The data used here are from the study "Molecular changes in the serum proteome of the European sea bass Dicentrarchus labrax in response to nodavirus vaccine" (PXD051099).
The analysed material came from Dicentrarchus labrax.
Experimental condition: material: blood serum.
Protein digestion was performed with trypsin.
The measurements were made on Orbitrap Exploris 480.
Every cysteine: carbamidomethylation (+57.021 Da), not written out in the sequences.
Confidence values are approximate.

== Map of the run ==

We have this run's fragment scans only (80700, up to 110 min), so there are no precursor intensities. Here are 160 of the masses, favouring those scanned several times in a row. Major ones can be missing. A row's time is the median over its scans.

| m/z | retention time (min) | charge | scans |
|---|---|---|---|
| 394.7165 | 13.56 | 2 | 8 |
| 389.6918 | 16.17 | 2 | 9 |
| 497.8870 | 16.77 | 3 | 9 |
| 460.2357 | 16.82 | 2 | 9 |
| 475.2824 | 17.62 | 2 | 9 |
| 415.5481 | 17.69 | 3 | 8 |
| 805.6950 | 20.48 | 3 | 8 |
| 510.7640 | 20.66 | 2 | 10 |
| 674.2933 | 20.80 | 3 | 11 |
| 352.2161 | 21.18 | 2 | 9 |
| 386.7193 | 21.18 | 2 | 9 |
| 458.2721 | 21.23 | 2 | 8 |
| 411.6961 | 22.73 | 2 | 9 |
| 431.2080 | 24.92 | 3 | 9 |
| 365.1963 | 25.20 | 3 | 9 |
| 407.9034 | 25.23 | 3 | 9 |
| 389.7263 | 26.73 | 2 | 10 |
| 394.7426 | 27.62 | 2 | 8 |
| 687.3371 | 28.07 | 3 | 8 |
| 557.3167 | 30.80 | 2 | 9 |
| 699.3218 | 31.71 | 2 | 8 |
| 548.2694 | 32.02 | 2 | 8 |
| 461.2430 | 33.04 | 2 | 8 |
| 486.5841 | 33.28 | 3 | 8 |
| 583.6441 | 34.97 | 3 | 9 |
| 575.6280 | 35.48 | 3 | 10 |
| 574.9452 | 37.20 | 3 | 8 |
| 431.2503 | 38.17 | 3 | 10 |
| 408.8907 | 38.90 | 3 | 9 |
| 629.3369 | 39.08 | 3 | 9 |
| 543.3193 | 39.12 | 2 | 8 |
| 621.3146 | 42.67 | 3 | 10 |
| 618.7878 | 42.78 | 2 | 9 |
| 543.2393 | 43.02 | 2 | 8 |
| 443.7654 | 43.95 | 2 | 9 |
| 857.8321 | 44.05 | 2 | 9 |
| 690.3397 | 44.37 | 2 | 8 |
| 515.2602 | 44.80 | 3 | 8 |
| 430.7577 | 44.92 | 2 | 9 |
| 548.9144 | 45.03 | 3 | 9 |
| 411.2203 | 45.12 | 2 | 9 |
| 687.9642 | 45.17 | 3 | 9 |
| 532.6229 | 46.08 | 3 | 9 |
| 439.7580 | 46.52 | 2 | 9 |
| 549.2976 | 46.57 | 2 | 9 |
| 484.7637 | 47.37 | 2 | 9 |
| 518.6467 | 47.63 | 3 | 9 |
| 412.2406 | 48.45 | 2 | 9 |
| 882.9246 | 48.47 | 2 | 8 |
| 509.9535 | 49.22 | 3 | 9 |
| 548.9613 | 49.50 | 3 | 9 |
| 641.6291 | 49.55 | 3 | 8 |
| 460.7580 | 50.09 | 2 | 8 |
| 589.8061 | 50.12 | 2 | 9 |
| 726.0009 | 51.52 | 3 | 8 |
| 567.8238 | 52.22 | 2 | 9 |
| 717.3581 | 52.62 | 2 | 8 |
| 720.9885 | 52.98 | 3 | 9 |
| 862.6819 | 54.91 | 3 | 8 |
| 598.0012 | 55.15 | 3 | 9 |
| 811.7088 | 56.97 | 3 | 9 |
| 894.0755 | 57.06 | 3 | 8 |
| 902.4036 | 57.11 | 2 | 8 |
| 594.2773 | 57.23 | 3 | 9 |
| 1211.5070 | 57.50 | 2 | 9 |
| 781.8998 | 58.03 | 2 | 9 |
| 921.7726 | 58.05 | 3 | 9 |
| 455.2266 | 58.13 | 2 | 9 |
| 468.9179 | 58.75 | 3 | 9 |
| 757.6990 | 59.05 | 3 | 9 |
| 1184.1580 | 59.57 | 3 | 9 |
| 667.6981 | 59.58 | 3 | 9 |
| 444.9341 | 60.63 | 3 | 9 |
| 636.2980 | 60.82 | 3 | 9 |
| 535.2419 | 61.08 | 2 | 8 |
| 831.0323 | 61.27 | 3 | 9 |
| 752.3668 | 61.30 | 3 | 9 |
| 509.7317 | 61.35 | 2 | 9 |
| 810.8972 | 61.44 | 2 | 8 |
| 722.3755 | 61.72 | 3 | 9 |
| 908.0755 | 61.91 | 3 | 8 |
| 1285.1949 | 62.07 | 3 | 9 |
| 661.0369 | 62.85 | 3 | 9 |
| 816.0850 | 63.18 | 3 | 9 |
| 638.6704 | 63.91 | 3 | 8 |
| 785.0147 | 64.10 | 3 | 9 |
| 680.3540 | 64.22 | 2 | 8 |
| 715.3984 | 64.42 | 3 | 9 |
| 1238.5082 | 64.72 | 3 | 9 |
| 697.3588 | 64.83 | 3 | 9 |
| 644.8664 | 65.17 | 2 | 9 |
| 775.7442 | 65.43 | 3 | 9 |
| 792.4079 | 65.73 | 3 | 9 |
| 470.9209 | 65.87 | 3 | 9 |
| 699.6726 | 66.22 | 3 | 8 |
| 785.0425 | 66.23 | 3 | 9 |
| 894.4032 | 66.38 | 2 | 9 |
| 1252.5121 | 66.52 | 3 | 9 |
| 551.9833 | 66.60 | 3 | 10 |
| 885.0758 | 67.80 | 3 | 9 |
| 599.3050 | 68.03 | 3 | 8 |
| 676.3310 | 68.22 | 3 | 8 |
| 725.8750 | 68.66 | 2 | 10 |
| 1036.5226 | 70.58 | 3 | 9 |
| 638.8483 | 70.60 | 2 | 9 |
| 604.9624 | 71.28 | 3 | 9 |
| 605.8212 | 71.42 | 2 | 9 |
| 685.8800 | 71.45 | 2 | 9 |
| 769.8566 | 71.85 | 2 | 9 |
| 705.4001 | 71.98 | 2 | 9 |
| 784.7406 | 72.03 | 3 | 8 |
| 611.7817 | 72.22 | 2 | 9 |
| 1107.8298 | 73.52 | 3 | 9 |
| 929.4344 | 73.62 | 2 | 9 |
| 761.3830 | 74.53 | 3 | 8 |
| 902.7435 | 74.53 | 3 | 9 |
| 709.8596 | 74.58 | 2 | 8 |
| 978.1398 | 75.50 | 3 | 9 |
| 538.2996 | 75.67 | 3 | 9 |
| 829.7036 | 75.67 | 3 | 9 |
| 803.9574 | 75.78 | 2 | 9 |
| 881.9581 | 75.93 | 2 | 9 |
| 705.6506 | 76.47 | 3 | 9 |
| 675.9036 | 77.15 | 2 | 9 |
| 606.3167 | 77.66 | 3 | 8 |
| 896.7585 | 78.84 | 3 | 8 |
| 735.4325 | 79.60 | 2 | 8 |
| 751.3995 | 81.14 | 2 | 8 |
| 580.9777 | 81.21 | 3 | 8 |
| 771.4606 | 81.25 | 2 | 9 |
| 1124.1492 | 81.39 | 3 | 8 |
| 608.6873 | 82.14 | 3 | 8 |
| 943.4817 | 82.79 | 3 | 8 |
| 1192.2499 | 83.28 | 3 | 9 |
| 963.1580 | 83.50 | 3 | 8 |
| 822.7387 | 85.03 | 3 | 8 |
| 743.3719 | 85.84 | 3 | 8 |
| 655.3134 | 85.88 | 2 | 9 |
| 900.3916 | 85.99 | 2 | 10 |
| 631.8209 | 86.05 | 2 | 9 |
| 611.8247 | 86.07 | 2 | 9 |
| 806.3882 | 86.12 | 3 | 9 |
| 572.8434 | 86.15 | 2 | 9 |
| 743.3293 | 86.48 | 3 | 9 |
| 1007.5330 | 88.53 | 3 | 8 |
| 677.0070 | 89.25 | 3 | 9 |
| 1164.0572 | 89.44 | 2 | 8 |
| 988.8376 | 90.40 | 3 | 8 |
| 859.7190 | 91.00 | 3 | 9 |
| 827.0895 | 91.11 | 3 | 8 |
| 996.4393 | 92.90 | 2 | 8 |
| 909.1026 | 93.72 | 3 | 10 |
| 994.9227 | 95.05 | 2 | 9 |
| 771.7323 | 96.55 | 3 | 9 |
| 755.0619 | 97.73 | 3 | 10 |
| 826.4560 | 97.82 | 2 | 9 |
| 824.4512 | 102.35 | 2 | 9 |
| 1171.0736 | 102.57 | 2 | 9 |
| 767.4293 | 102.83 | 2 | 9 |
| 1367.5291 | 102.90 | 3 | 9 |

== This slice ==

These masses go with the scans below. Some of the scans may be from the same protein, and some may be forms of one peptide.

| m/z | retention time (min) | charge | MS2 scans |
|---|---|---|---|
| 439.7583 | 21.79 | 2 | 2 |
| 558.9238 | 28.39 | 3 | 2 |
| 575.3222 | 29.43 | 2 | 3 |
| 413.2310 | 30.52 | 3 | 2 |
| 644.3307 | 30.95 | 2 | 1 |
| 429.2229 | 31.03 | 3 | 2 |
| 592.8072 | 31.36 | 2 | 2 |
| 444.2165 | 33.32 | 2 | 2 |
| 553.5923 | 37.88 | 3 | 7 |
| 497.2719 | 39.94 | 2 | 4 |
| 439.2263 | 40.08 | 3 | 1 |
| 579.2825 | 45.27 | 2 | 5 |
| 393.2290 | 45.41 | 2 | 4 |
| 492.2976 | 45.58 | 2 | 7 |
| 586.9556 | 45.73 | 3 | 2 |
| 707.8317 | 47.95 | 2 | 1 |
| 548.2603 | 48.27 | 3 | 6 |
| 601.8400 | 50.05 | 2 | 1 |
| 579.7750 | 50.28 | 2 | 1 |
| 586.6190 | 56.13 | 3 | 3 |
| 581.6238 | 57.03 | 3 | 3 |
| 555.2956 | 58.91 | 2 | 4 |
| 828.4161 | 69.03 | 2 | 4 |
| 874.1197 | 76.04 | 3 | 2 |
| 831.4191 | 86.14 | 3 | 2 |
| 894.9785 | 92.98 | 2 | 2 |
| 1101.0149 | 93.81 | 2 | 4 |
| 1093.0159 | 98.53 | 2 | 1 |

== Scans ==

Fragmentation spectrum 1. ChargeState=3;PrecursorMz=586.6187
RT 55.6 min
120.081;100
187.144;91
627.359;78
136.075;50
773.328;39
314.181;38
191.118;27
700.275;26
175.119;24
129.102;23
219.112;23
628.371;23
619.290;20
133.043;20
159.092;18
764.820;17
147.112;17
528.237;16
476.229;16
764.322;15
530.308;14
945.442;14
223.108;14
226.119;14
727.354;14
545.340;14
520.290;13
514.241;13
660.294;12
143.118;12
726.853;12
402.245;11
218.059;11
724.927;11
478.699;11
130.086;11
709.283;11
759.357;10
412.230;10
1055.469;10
Ion assignments: F immonium 120.081; W immonium 159.092; y(1) 175.119; a(2) 191.118; b(2) 219.112; y(4)-CH4SO 412.230; y(4) 476.229; y(12)++ 726.853; y(12)++ 13C 727.354
Best match: FASPELSHWQVPM(+15.99)GR
Confidence in the match: 0.90

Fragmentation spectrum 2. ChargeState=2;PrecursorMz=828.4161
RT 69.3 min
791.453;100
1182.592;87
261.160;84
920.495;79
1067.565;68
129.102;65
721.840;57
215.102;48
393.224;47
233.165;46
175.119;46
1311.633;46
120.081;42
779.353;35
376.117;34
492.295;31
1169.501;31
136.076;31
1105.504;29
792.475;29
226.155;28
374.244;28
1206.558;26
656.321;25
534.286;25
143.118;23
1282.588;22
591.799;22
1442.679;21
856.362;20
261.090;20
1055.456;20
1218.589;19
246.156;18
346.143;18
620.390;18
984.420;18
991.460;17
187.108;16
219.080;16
Ion assignments: F immonium 120.081; y(1) 175.119; a(2) 233.165; b(2) 261.160; b(3) 374.244; y(7) 856.362; y(8) 984.420; y(9)-CH4SO 991.460; y(9) 1055.456; y(10)-CH4SO 1105.504; y(10) 1169.501; y(11)-CH4SO 1218.589; y(11) 1282.588
Best match: FLILNAQQSDGM(+15.99)FR
Confidence in the match: 0.99

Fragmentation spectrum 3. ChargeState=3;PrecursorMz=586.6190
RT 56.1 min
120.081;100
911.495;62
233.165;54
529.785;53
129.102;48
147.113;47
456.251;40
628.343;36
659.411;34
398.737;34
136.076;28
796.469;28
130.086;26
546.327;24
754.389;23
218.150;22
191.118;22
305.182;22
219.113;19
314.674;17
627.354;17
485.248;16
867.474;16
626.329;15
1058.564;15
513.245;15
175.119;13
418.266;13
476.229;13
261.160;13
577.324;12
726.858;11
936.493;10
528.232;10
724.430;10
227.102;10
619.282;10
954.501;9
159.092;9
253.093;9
Same precursor as scan 1. The peaks in common include scan 1's b(2), y(1), y(4) and y(12)++.
Ion assignments: F immonium 120.081; W immonium 159.092; y(1) 175.119; a(2) 191.118; b(2) 219.113; y(4) 476.229; y(12)++ 726.858
Best match: FASPELSHWQVPM(+15.99)GR
Confidence in the match: 0.90

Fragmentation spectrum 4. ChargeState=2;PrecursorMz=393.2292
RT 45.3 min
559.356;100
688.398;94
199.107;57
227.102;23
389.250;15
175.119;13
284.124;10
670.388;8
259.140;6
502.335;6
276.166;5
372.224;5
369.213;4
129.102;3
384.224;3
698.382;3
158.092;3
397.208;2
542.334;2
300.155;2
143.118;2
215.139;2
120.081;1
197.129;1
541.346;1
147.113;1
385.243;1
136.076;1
Ion assignments: y(1)-NH3 158.092; y(1) 175.119; internal LT-H2O 197.129; a(2) 199.107; internal LT 215.139; b(2) 227.102; y(2)-NH3 259.140; y(2) 276.166; b(3) 284.124; internal EGI 300.155; a(4) 369.213; y(3)-NH3 372.224; precursor-H2O++ 384.224; internal GILT 385.243; y(3) 389.250; b(4) 397.208; y(4) 502.335; y(5)-H2O 541.346; y(5)-NH3 542.334; y(5) 559.356; y(6)-H2O 670.388; y(6) 688.398
Best match: PEGILTR
Confidence in the match: 0.99

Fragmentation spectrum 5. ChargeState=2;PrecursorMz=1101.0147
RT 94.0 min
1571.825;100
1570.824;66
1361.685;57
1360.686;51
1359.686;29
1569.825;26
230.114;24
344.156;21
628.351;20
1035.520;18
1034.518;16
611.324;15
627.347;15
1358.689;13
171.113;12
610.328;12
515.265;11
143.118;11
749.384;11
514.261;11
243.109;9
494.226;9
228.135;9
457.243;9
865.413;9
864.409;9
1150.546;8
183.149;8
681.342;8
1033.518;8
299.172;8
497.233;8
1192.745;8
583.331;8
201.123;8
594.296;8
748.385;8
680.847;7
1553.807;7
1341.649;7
Ion assignments: a(2) 143.118; b(2) 171.113; y(11) 1341.649
Best match: GLDSDASLTAFCLIAM(+15.99)QESR
Confidence in the match: 0.60

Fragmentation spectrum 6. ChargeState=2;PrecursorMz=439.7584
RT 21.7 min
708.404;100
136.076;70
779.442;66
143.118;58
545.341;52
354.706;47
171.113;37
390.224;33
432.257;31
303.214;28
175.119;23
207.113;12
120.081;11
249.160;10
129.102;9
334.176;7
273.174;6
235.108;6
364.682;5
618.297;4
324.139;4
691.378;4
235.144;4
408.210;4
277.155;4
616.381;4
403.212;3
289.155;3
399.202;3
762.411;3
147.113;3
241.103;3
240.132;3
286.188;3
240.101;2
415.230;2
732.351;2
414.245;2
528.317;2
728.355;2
Ion assignments: Y immonium 136.076; a(2) 143.118; b(2) 171.113; y(1) 175.119; internal AY-CO 207.113; internal AY 235.108; internal YL-CO 249.160; y(4)++ 273.174; internal YL 277.155; y(2)-NH3 286.188; y(2) 303.214; b(3) 334.176; y(5)++ 354.706; y(6)++ 390.224; y(3)-H2O 414.245; y(3)-NH3 415.230; y(3) 432.257; y(4)-NH3 528.317; y(4) 545.341; y(5)-NH3 691.378; y(5) 708.404; y(6)-NH3 762.411; y(6) 779.442
Best match: VAYLEKR
Confidence in the match: 0.99

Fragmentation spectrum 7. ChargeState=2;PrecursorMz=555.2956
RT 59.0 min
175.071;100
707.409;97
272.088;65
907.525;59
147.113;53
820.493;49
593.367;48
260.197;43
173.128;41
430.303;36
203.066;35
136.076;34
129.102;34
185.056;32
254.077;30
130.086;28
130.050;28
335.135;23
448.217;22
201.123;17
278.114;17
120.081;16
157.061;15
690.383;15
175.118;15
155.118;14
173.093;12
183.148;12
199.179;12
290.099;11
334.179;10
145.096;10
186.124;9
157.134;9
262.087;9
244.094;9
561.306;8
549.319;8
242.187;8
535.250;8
Ion assignments: y(1)-H2O 129.102; y(1)-NH3 130.086; Y immonium 136.076; y(1) 147.113; internal SL-CO 173.128; a(2) 175.071; b(2)-H2O 185.056; internal SL 201.123; b(2) 203.066; y(2)-H2O 242.187; y(2) 260.197; b(3)-H2O 272.088; internal NY 278.114; b(3) 290.099; internal YGI 334.179; internal NYG 335.135; y(4) 430.303; internal LNYG 448.217; y(5) 593.367; y(6)-NH3 690.383; y(6) 707.409; y(7) 820.493; y(8) 907.525
Best match: DSSLNYGILK
Confidence in the match: 0.99

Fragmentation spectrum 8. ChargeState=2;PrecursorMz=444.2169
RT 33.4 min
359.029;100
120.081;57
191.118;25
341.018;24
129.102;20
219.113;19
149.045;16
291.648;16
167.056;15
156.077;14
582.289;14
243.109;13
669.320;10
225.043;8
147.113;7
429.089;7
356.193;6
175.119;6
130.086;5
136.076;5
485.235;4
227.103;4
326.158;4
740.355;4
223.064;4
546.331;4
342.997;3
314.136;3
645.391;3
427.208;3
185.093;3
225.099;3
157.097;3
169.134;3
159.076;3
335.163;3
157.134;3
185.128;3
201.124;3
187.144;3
Ion assignments: F immonium 120.081; y(1) 156.077; internal SP-CO 157.097; internal AS 159.076; internal SP 185.093; a(2) 191.118; internal LS 201.124; b(2) 219.113; y(2)-H2O 225.099; internal PE 227.103; y(2) 243.109; y(5)++ 291.648; internal SPE 314.136; y(6)-H2O++ 326.158; y(6)++ 335.163; y(3) 356.193; y(4) 485.235; y(5) 582.289; y(6) 669.320; y(7) 740.355
Best match: FASPELSH
Confidence in the match: 0.99

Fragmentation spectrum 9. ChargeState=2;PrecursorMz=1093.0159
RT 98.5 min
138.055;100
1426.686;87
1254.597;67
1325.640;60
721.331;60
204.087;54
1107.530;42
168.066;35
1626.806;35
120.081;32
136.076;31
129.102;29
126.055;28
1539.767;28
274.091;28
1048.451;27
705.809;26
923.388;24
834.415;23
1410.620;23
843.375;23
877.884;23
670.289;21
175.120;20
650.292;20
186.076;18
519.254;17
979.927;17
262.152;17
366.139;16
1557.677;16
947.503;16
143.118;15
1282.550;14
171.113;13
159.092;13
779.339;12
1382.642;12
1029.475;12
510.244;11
Ion assignments: F immonium 120.081; a(2) 143.118; b(2) 171.113; y(1) 175.120; y(2) 262.152; y(4) 519.254; y(5) 650.292; y(6) 721.331; y(7) 834.415; y(8) 947.503; y(9) 1107.530; y(10) 1254.597; y(11) 1325.640; y(12) 1426.686; y(13) 1539.767; y(14) 1626.806
Best match: GLDSDASLTAFCLIAMQESR
Confidence in the match: 0.99

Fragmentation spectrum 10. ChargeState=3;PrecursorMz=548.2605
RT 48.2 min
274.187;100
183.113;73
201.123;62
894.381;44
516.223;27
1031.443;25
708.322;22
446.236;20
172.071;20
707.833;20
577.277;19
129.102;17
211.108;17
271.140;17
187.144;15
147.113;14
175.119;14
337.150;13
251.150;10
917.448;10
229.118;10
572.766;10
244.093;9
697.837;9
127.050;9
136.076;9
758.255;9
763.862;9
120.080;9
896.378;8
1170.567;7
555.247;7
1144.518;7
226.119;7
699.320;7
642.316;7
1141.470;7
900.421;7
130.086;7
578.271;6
Ion assignments: internal GN 172.071; y(1) 175.119; a(2) 201.123; b(2)-H2O 211.108; b(2) 229.118; internal LH 251.150; internal VGN 271.140; y(2) 274.187; y(4) 446.236; y(9)++ 516.223; y(10)++ 572.766; y(5) 577.277; y(13)-NH3++ 699.320; y(13)++ 707.833; y(6) 708.322; y(8) 894.381; b(9)-H2O 917.448; y(9) 1031.443; y(10) 1144.518
Best match: EVGNVLHGEMMGDVR
Confidence in the match: 0.99

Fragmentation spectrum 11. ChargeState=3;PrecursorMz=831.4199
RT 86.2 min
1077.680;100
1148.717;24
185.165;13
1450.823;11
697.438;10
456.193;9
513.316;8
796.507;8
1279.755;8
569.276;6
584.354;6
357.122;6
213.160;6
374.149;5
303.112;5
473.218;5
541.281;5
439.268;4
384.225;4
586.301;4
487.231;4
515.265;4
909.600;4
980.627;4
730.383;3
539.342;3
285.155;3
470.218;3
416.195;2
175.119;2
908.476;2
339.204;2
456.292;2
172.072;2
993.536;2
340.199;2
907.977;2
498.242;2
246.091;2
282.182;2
Ion assignments: y(16)++ 907.977; y(16)++ 13C 908.476
Best match: TDGSFAVFTSRPSSTWLTAYVAK
Confidence in the match: 0.60
Further peaks fit a co-eluting peptide: VIGNMAPALVLAGPALR, charge 2, m/z 831.99; its peaks: y(1) 175.119; b(2) 213.160; b(4) 384.225; y(4) 456.292; y(5) 513.316; b(5) 515.265; y(6) 584.354; b(6) 586.301; y(7) 697.438; y(8) 796.507; y(10) 980.627; y(11) 1077.680; y(12) 1148.717; y(13) 1279.755; y(15) 1450.823

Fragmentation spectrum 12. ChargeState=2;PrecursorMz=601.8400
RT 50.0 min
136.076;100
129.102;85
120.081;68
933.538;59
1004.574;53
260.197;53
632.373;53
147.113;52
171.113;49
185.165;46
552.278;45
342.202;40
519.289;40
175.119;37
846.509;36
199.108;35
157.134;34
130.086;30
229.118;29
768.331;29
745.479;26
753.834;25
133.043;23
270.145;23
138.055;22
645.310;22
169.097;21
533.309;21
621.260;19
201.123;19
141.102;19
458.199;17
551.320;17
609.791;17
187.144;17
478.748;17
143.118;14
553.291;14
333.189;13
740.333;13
Ion assignments: a(2) 171.113; y(1) 175.119; b(2) 199.108; b(3) 270.145; y(3) 333.189; y(5) 519.289; y(11)++ 551.320; y(6) 632.373; y(8) 846.509; y(9) 933.538; y(10) 1004.574
Best match: TPASTLISVTGR
Confidence in the match: 0.99

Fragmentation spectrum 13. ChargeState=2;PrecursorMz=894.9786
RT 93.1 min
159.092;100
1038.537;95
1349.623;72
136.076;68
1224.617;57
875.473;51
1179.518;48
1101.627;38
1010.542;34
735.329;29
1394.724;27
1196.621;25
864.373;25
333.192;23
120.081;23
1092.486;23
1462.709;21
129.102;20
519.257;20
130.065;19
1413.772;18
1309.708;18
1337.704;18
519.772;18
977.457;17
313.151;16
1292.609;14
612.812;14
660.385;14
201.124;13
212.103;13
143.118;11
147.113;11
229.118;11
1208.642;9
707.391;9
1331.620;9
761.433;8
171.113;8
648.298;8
Ion assignments: F immonium 120.081; a(2) 201.124; b(2) 229.118; y(3) 333.192; y(14)++ 707.391; y(11) 1101.627; y(14) 1413.772
Best match: DLFPNTPASTLISVTGR
Confidence in the match: 0.90

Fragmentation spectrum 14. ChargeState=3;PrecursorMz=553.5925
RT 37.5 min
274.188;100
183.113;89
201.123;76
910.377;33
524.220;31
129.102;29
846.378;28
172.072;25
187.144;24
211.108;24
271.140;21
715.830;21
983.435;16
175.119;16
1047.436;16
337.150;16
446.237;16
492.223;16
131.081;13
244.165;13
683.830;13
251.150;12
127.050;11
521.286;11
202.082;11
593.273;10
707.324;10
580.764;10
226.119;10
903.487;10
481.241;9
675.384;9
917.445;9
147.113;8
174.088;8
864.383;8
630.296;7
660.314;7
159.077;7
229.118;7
Compared with scan 10, the neutral mass is about 16.00 Da heavier. Shared peaks include that scan's b(2), y(1), y(2) and y(4). Moved by the same mass, divided by the ion's charge: scan 10's y(5) to 593.273, y(8) to 910.377, y(9) to 1047.436, y(9)++ to 524.220, y(10)++ to 580.764.
Ion assignments: internal GN 172.072; y(1) 175.119; a(2) 201.123; b(2)-H2O 211.108; b(2) 229.118; internal LH 251.150; internal VGN 271.140; y(2) 274.188; y(4) 446.237; b(5)-H2O 481.241; y(9)-CH4SO++ 492.223; y(9)++ 524.220; y(10)++ 580.764; y(5) 593.273; y(11)++ 630.296; y(6)-CH4SO 660.314; y(13)-CH4SO++ 683.830; y(13)-NH3++ 707.324; y(13)++ 715.830; y(8)-CH4SO 846.378; y(8) 910.377; b(9)-H2O 917.445; y(9)-CH4SO 983.435; y(9) 1047.436
Best match: EVGNVLHGEMM(+15.99)GDVR
Confidence in the match: 0.95

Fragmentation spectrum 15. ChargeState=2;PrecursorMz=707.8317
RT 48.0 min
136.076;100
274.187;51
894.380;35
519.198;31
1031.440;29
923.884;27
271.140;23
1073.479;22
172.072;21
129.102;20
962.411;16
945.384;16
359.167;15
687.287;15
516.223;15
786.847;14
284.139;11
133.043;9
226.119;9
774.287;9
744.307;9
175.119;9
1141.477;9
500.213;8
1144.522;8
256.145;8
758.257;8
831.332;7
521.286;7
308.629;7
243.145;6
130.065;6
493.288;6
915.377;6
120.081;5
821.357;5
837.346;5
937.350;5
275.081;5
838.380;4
Against scan 10, this peptide measures about 228.11 Da lighter. Shared peaks include scan 10's y(1), y(2), y(8), y(9), y(9)++ and y(10).
Ion assignments: b(2) 172.072; y(1) 175.119; a(3) 243.145; b(3) 271.140; y(2) 274.187; a(5) 493.288; y(9)++ 516.223; b(5) 521.286; b(8)-NH3 821.357; b(8) 838.380; y(8) 894.380; y(9) 1031.440; b(11) 1141.477; y(10) 1144.522
Best match: GNVLHGEMMGDVR
Confidence in the match: 0.99

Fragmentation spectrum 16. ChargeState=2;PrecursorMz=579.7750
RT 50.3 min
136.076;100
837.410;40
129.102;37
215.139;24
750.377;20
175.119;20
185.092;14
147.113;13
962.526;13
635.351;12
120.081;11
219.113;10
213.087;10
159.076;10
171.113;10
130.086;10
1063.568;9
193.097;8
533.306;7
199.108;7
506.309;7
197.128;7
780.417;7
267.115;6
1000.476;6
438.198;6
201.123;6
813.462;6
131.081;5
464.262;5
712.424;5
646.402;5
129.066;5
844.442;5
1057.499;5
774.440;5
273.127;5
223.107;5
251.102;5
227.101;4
Ion assignments: F immonium 120.081; a(2) 131.081; Y immonium 136.076; b(2) 159.076; y(1) 175.119; internal AF 219.113; internal YS-CO 223.107; internal YS 251.102; y(4) 506.309; y(5) 635.351; y(6) 750.377; y(7) 837.410; y(8) 1000.476; y(9) 1057.499
Best match: TGYSN(+0.98)ELAFR
Confidence in the match: 0.99

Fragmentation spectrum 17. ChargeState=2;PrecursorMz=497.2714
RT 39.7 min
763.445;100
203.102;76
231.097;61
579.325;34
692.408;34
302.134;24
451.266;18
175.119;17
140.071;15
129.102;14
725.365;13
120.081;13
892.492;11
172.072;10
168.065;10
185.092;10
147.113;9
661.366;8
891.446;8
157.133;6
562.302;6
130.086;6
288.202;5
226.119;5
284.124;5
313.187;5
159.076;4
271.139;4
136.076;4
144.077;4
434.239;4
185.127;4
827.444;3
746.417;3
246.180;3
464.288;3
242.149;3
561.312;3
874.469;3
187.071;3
Ion assignments: Y immonium 136.076; internal AL-CO 157.133; y(1) 175.119; internal AL 185.127; a(2) 203.102; b(2) 231.097; internal LQ 242.149; b(3)-H2O 284.124; y(2) 288.202; b(3) 302.134; internal ALQ 313.187; y(3)-NH3 434.239; y(3) 451.266; y(4)-H2O 561.312; y(4)-NH3 562.302; y(4) 579.325; y(5) 692.408; y(6)-NH3 746.417; y(6) 763.445; y(7)-H2O 874.469; y(7) 892.492
Best match: TEALQYIR
Confidence in the match: 0.99

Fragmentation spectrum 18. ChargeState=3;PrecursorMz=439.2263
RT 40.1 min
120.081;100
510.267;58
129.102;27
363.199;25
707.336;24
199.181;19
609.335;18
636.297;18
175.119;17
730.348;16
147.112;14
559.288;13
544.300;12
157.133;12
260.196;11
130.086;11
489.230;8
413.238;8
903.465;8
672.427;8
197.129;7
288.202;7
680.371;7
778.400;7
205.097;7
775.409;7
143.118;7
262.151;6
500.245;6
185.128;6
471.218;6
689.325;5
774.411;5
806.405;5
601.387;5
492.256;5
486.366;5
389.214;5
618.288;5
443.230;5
Ion assignments: F immonium 120.081; y(1) 175.119; y(2) 262.151; y(3) 363.199; b(5)-H2O 471.218; b(5) 489.230; y(4)-H2O 492.256; y(4) 510.267; y(5) 609.335; b(6)-H2O 618.288; b(6) 636.297; y(6) 680.371; b(7)-H2O 689.325; b(7) 707.336; b(8) 806.405
Best match: KTDGSFAVFTSR
Confidence in the match: 0.99

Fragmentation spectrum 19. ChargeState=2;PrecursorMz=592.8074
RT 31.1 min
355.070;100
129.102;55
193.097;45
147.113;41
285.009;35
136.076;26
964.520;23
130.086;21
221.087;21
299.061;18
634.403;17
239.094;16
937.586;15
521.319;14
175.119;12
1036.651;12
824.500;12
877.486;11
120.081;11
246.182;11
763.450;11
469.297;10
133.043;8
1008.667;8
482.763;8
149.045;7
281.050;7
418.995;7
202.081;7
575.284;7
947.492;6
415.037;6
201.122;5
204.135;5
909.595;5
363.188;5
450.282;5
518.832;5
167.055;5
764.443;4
Ion assignments: F immonium 120.081; y(1)-H2O 129.102; y(1)-NH3 130.086; Y immonium 136.076; y(1) 147.113; a(2) 193.097; y(3) 450.282; y(8)++ 482.763; y(4) 521.319; y(5) 634.403; y(6) 763.450; y(7) 877.486; y(8)-NH3 947.492; y(8) 964.520
Best match: GYSNELAFRK
Confidence in the match: 0.99

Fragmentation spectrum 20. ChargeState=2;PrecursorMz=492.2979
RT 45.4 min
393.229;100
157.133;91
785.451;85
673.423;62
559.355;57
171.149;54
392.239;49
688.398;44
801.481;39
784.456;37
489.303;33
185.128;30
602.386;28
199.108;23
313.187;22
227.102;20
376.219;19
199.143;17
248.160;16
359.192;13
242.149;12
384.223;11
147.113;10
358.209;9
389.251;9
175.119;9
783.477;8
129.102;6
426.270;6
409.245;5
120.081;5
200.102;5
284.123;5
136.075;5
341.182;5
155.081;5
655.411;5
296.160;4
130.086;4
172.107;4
Against scan 4, the neutral mass is about 198.14 Da heavier. Shared peaks include that scan's y(1), y(3), y(5) and y(6).
Ion assignments: a(2) 171.149; y(1) 175.119; b(2) 199.143; internal PEG 284.123; y(7)-H2O++ 384.223; y(3) 389.251; y(7)++ 393.229; y(5) 559.355; y(6) 688.398; y(7) 785.451
Best match: VVPEGILTR
Confidence in the match: 0.99

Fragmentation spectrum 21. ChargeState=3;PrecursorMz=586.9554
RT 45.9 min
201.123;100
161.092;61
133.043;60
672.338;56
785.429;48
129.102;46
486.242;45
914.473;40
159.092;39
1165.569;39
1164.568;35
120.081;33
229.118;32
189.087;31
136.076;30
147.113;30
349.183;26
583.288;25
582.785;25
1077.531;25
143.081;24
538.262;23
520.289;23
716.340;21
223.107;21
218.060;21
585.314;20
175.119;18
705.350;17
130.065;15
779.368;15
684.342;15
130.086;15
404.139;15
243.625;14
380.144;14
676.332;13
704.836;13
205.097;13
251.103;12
Ion assignments: y(1)-H2O 129.102; y(1)-NH3 130.086; C(cam) immonium 133.043; y(1) 147.113; a(2) 201.123; b(2) 229.118; y(10)-H2O++ 583.288; y(12)-CH4SO++ 684.342; y(6) 705.350; y(12)++ 716.340; y(10)-H2O 1165.569
Best match: DLVTM(+15.99)QNHVICDAVK
Confidence in the match: 0.90

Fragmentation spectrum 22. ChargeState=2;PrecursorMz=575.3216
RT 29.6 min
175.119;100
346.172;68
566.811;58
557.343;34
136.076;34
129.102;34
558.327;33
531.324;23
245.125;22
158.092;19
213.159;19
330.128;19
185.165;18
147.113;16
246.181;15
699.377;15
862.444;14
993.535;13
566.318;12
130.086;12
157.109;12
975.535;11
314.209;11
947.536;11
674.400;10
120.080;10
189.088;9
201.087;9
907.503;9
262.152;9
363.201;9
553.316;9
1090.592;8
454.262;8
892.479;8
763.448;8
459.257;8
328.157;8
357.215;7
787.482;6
Compared with scan 17, the neutral mass is about 156.10 Da heavier. Recurring here: that scan's y(1), y(6) and y(7).
Ion assignments: Y immonium 136.076; y(1)-H2O 157.109; y(1)-NH3 158.092; y(1) 175.119; b(5)-H2O 553.316; precursor-H2O++ 566.318; precursor-NH3++ 566.811; b(6) 699.377; y(6) 763.448; b(7) 862.444; y(7) 892.479; a(8) 947.536; b(8) 975.535; y(8) 993.535
Best match: RTEALQYIR
Confidence in the match: 0.99

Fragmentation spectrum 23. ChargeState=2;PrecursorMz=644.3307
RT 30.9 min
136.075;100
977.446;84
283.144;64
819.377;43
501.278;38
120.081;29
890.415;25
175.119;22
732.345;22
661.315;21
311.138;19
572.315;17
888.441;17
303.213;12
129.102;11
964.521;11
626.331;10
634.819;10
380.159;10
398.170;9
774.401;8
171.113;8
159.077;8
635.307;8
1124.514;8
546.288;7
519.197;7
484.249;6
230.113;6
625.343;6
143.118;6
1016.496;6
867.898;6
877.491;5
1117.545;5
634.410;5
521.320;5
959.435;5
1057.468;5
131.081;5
Ion assignments: F immonium 120.081; y(1)-H2O 129.102; a(2) 131.081; Y immonium 136.075; b(2) 159.077; y(2) 303.213; y(4) 521.320; y(5) 634.410; precursor-NH3++ 634.819; y(7) 877.491; y(8) 964.521
Best match: TGYSNELAFRK selected as M+2
Confidence in the match: 0.80

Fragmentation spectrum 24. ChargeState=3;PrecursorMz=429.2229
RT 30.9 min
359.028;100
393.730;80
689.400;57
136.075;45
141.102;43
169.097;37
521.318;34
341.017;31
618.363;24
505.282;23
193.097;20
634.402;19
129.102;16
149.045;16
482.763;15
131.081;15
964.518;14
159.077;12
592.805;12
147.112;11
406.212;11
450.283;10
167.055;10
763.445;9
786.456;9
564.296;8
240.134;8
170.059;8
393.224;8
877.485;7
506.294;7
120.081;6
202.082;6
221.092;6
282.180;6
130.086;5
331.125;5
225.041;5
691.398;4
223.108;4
Relative to scan 19, the neutral mass is about 101.05 Da heavier. Shared peaks include scan 19's y(1), y(3), y(4), y(5), y(6), y(7), y(8) and y(8)++.
Ion assignments: F immonium 120.081; y(1)-H2O 129.102; y(1)-NH3 130.086; a(2) 131.081; Y immonium 136.075; y(1) 147.112; b(2) 159.077; internal SNE 331.125; y(3) 450.283; y(8)++ 482.763; y(4) 521.318; y(9)++ 564.296; y(10)++ 592.805; y(5) 634.402; y(6) 763.445; y(7) 877.485; y(8) 964.518
Best match: TGYSNELAFRK
Confidence in the match: 0.99
Further peaks fit a co-eluting peptide: APAIVCVK, charge 2, m/z 429.25; its peaks: b(2) 169.097; b(3) 240.134; y(3) 406.212; y(4) 505.282; y(5) 618.363; y(6) 689.400; y(7) 786.456

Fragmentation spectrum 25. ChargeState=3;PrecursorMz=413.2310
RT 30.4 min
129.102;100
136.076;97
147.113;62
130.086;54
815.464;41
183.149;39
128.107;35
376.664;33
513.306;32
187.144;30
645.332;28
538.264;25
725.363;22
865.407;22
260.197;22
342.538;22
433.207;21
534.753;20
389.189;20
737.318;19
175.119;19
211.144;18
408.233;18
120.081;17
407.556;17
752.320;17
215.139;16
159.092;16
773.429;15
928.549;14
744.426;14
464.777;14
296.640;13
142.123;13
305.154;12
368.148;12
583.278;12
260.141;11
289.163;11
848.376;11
Ion assignments: y(1)-H2O 129.102; y(1)-NH3 130.086; Y immonium 136.076; y(1) 147.113; y(3)++ 187.144; y(2) 260.197; precursor-NH3+++ 407.556; b(8)++ 433.207; b(8)-NH3 848.376; b(8) 865.407
Best match: KDSSLNYGILK
Confidence in the match: 0.70

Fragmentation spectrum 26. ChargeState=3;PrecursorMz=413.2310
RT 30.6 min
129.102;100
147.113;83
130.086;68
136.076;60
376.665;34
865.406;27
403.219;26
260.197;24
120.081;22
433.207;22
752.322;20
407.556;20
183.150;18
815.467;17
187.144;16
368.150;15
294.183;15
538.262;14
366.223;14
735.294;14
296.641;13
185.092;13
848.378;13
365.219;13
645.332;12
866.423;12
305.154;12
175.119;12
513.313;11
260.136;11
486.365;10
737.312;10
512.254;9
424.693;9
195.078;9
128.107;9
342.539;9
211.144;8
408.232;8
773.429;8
Ion assignments: y(1)-H2O 129.102; y(1)-NH3 130.086; Y immonium 136.076; y(1) 147.113; y(3)++ 187.144; y(2) 260.197; precursor-NH3+++ 407.556; b(8)-NH3++ 424.693; b(8)++ 433.207; b(8)-NH3 848.378; b(8) 865.406
Best match: KDSSLNYGILK
Confidence in the match: 0.65

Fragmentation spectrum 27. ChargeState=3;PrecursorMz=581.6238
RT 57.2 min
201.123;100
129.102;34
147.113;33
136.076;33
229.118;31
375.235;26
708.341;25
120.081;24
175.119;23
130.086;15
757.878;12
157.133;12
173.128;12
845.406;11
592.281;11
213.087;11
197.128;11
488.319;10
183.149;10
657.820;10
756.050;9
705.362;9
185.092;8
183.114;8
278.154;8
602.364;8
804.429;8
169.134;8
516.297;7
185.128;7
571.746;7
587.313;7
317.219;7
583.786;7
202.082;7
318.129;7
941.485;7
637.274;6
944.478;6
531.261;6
Against scan 21, the neutral mass is about 15.99 Da lighter. The peaks in common include that scan's b(2), y(1) and y(6). Moved by the same mass, divided by the ion's charge: that scan's y(12)++ to 708.341.
Ion assignments: y(1)-H2O 129.102; y(1)-NH3 130.086; y(1) 147.113; a(2) 201.123; b(2) 229.118; y(3) 317.219; y(10)-NH3++ 583.786; y(5) 592.281; y(11)++ 657.820; y(6) 705.362; y(12)++ 708.341; y(13)++ 757.878; y(7) 804.429; y(8) 941.485
Best match: DLVTMQNHVICDAVK
Confidence in the match: 0.99

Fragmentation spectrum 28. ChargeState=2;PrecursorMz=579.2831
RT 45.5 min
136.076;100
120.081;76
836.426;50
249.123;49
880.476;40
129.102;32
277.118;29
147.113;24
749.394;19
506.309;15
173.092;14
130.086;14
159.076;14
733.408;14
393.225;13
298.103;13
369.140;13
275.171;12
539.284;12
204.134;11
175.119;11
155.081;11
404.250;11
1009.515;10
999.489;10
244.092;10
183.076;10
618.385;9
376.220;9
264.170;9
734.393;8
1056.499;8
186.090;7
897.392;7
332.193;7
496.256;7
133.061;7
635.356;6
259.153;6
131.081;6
Compared with scan 16, the neutral mass is about 0.98 Da lighter. Shared peaks include that scan's b(2), y(1), y(4) and y(5). Shifted by that mass: that scan's y(6) to 749.394, y(7) to 836.426, y(8) to 999.489.
Ion assignments: F immonium 120.081; a(2) 131.081; Y immonium 136.076; b(2) 159.076; y(1) 175.119; internal NE 244.092; y(3) 393.225; y(4) 506.309; y(5) 635.356; y(6) 749.394; y(7) 836.426; y(8) 999.489
Best match: TGYSNELAFR
Confidence in the match: 0.99

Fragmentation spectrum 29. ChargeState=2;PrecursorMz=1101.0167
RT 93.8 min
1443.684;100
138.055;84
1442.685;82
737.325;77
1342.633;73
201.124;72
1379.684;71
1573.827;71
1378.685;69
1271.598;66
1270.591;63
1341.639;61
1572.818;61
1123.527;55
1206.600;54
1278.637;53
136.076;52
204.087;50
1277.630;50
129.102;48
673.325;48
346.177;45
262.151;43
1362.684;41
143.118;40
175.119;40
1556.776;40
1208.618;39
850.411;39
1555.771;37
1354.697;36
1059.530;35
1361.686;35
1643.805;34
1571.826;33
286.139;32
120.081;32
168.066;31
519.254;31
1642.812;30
Compared with scan 9, the neutral mass is about 16.00 Da heavier. The peaks in common include scan 9's y(1), y(2) and y(4). Shifted by that mass: that scan's y(6) to 737.325, y(7) to 850.411, y(9) to 1123.527, y(10) to 1270.591, y(11) to 1341.639.
Ion assignments: F immonium 120.081; a(2) 143.118; y(1) 175.119; y(2) 262.151; b(3) 286.139; y(4) 519.254; y(6)-CH4SO 673.325; y(6) 737.325; y(7) 850.411; y(9)-CH4SO 1059.530; y(9) 1123.527; y(10)-CH4SO 1206.600; y(10) 1270.591; y(10) 13C 1271.598; y(11)-CH4SO 1277.630; y(11)-CH4SO 13C 1278.637; y(11) 1341.639; y(11) 13C 1342.633; y(12)-CH4SO 1378.685; y(12)-CH4SO 13C 1379.684; y(12) 1442.685; y(12) 13C 1443.684; y(13) 1555.771; y(13) 13C 1556.776; y(14) 1642.812; y(14) 13C 1643.805
Best match: GLDSDASLTAFCLIAM(+15.99)QESR
Confidence in the match: 0.99

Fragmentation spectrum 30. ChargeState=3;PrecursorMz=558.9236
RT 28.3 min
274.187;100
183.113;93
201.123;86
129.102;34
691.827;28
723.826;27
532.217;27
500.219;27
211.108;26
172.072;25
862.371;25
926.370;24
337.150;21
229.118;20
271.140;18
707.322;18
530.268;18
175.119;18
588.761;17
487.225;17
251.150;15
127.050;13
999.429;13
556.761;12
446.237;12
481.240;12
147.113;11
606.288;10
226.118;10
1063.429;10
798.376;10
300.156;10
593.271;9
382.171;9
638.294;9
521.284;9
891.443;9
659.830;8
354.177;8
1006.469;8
Against scan 14, the neutral mass is about 15.99 Da heavier. The peaks in common include that scan's b(2), y(1), y(2), y(4) and y(5). Moved by the same mass, divided by the ion's charge: scan 14's y(8) to 926.370, y(9) to 1063.429, y(9)++ to 532.217, y(10)++ to 588.761, y(11)++ to 638.294.
Ion assignments: internal GN 172.072; y(1) 175.119; a(2) 201.123; b(2)-H2O 211.108; b(2) 229.118; internal LH 251.150; internal VGN 271.140; y(2) 274.187; b(4)-H2O 382.171; y(4) 446.237; b(5)-H2O 481.240; y(9)-CH4SO++ 500.219; y(9)++ 532.217; y(10)-CH4SO++ 556.761; y(10)++ 588.761; y(5) 593.271; y(11)++ 638.294; y(13)-CH4SO++ 691.827; y(13)++ 723.826; y(8)-CH4SO 862.371; y(8) 926.370; y(9)-CH4SO 999.429; y(9) 1063.429
Best match: EVGNVLHGEM(+15.99)M(+15.99)GDVR
Confidence in the match: 0.99

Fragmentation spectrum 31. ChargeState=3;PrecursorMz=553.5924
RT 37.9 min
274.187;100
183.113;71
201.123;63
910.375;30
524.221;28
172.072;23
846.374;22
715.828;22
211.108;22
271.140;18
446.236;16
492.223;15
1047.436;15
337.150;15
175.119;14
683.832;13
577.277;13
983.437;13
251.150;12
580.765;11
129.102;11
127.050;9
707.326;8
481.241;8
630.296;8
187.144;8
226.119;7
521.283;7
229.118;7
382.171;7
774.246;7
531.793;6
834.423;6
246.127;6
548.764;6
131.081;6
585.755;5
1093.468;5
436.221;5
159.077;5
Same precursor as scan 14 and at about the same time. A modification may sit on another residue here, which would move the fragments between the two sites. The peaks in common include scan 14's y(2), y(4), y(8), y(9), y(9)++, y(10)++, y(11)++ and y(13)++.
Ion assignments: internal GN 172.072; y(1) 175.119; a(2) 201.123; b(2)-H2O 211.108; b(2) 229.118; internal LH 251.150; internal VGN 271.140; y(2) 274.187; b(4)-H2O 382.171; y(4) 446.236; b(5)-H2O 481.241; y(9)-CH4SO++ 492.223; y(9)++ 524.221; y(10)-CH4SO++ 548.764; y(5) 577.277; y(10)++ 580.765; y(11)++ 630.296; y(13)-CH4SO++ 683.832; y(13)++ 715.828; y(8)-CH4SO 846.374; y(8) 910.375; y(9)-CH4SO 983.437; y(9) 1047.436
Best match: EVGNVLHGEM(+15.99)MGDVR
Confidence in the match: 0.98

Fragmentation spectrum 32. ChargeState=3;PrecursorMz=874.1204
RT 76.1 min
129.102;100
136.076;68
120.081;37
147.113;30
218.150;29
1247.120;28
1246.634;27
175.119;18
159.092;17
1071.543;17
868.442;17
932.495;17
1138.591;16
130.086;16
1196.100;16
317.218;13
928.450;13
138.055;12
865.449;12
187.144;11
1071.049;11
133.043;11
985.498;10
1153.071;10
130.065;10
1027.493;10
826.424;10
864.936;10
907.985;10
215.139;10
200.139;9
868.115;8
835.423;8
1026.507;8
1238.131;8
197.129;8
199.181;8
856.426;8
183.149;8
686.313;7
Ion assignments: F immonium 120.081; y(1)-H2O 129.102; y(1)-NH3 130.086; Y immonium 136.076; y(1) 147.113; W immonium 159.092; internal LT-CO 187.144; internal LT-H2O 197.129; y(2)-H2O 200.139; internal LT 215.139; y(2) 218.150; y(3) 317.218; b(16)++ 835.423; precursor-H2O+++ 868.115; precursor-NH3+++ 868.442; y(16)++ 907.985; b(17)++ 928.450; b(19)-H2O++ 1026.507; b(20)++ 1071.049; b(20)++ 13C 1071.543; y(21)++ 1138.591; y(22)++ 1196.100; y(23)-NH3++ 1238.131; y(23)++ 1246.634
Best match: KTDGSFAVFTSRPSSTWLTAYVAK
Confidence in the match: 0.90

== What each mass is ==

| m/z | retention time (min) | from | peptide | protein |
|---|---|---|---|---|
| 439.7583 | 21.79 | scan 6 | VAYLEKR | Complement component c3-1 (F8R8R0) |
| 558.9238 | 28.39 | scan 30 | EVGNVLHGEM(+15.99)M(+15.99)GDVR | Complement component c3-1 (F8R8R0) |
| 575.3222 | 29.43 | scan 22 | RTEALQYIR | Complement component c3-1 (F8R8R0) |
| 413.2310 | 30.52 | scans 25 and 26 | KDSSLNYGILK (uncertain) | Complement component c3-1 (F8R8R0), if the peptide is right |
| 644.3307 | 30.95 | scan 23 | TGYSNELAFRK selected as M+2 (uncertain) | Complement component c3-1 (F8R8R0), if the peptide is right |
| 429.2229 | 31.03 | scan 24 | TGYSNELAFRK | Complement component c3-1 (F8R8R0) |
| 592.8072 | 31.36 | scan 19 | GYSNELAFRK | Complement component c3-1 (F8R8R0) |
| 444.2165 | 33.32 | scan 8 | FASPELSH | Complement component c3-1 (F8R8R0) |
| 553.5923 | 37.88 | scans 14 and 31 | EVGNVLHGEM(+15.99)MGDVR | Complement component c3-1 (F8R8R0) |
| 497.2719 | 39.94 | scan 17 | TEALQYIR | Complement component c3-1 (F8R8R0) |
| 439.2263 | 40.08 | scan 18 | KTDGSFAVFTSR | Complement component c3-1 (F8R8R0) |
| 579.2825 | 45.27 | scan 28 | TGYSNELAFR | Complement component c3-1 (F8R8R0) |
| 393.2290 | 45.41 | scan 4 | PEGILTR | Complement component c3-1 (F8R8R0) |
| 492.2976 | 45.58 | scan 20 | VVPEGILTR | Complement component c3-1 (F8R8R0) |
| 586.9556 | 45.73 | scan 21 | DLVTM(+15.99)QNHVICDAVK | Complement component c3-1 (F8R8R0) |
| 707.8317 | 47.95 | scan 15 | GNVLHGEMMGDVR | Complement component c3-1 (F8R8R0) |
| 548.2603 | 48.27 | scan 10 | EVGNVLHGEMMGDVR | Complement component c3-1 (F8R8R0) |
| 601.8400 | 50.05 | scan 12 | TPASTLISVTGR | Complement component c3-1 (F8R8R0) |
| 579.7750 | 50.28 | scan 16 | TGYSN(+0.98)ELAFR | Complement component c3-1 (F8R8R0) |
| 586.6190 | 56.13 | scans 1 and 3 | FASPELSHWQVPM(+15.99)GR | Complement component c3-1 (F8R8R0) |
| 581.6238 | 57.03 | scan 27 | DLVTMQNHVICDAVK | Complement component c3-1 (F8R8R0) |
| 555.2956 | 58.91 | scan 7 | DSSLNYGILK | Complement component c3-1 (F8R8R0) |
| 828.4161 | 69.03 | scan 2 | FLILNAQQSDGM(+15.99)FR | Complement component c3-1 (F8R8R0) |
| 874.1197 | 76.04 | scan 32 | KTDGSFAVFTSRPSSTWLTAYVAK | Complement component c3-1 (F8R8R0) |
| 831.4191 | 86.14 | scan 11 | TDGSFAVFTSRPSSTWLTAYVAK (uncertain) | Complement component c3-1 (F8R8R0), if the peptide is right |
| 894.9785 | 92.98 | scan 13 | DLFPNTPASTLISVTGR | Complement component c3-1 (F8R8R0) |
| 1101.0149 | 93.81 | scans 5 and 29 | GLDSDASLTAFCLIAM(+15.99)QESR | Complement component c3-1 (F8R8R0) |
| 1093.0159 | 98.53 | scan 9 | GLDSDASLTAFCLIAMQESR | Complement component c3-1 (F8R8R0) |

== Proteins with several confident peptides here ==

- Scans 1, 2, 3, 4, 6, 7, 8, 9, 10, 12, 13, 14, 15, 16, 17, 18, 19, 20, 21, 22, 24, 27, 28, 29, 30, 31 and 32: 20 peptides of Complement component c3-1 (C3, F8R8R0). These scans cover residues 908-917, 921-929, 959-975, 1033-1075, 1082-1145, 1163-1169 and 1200-1214 of its 1653 residues. Scans 5, 11, 23, 25 and 26 may belong here too.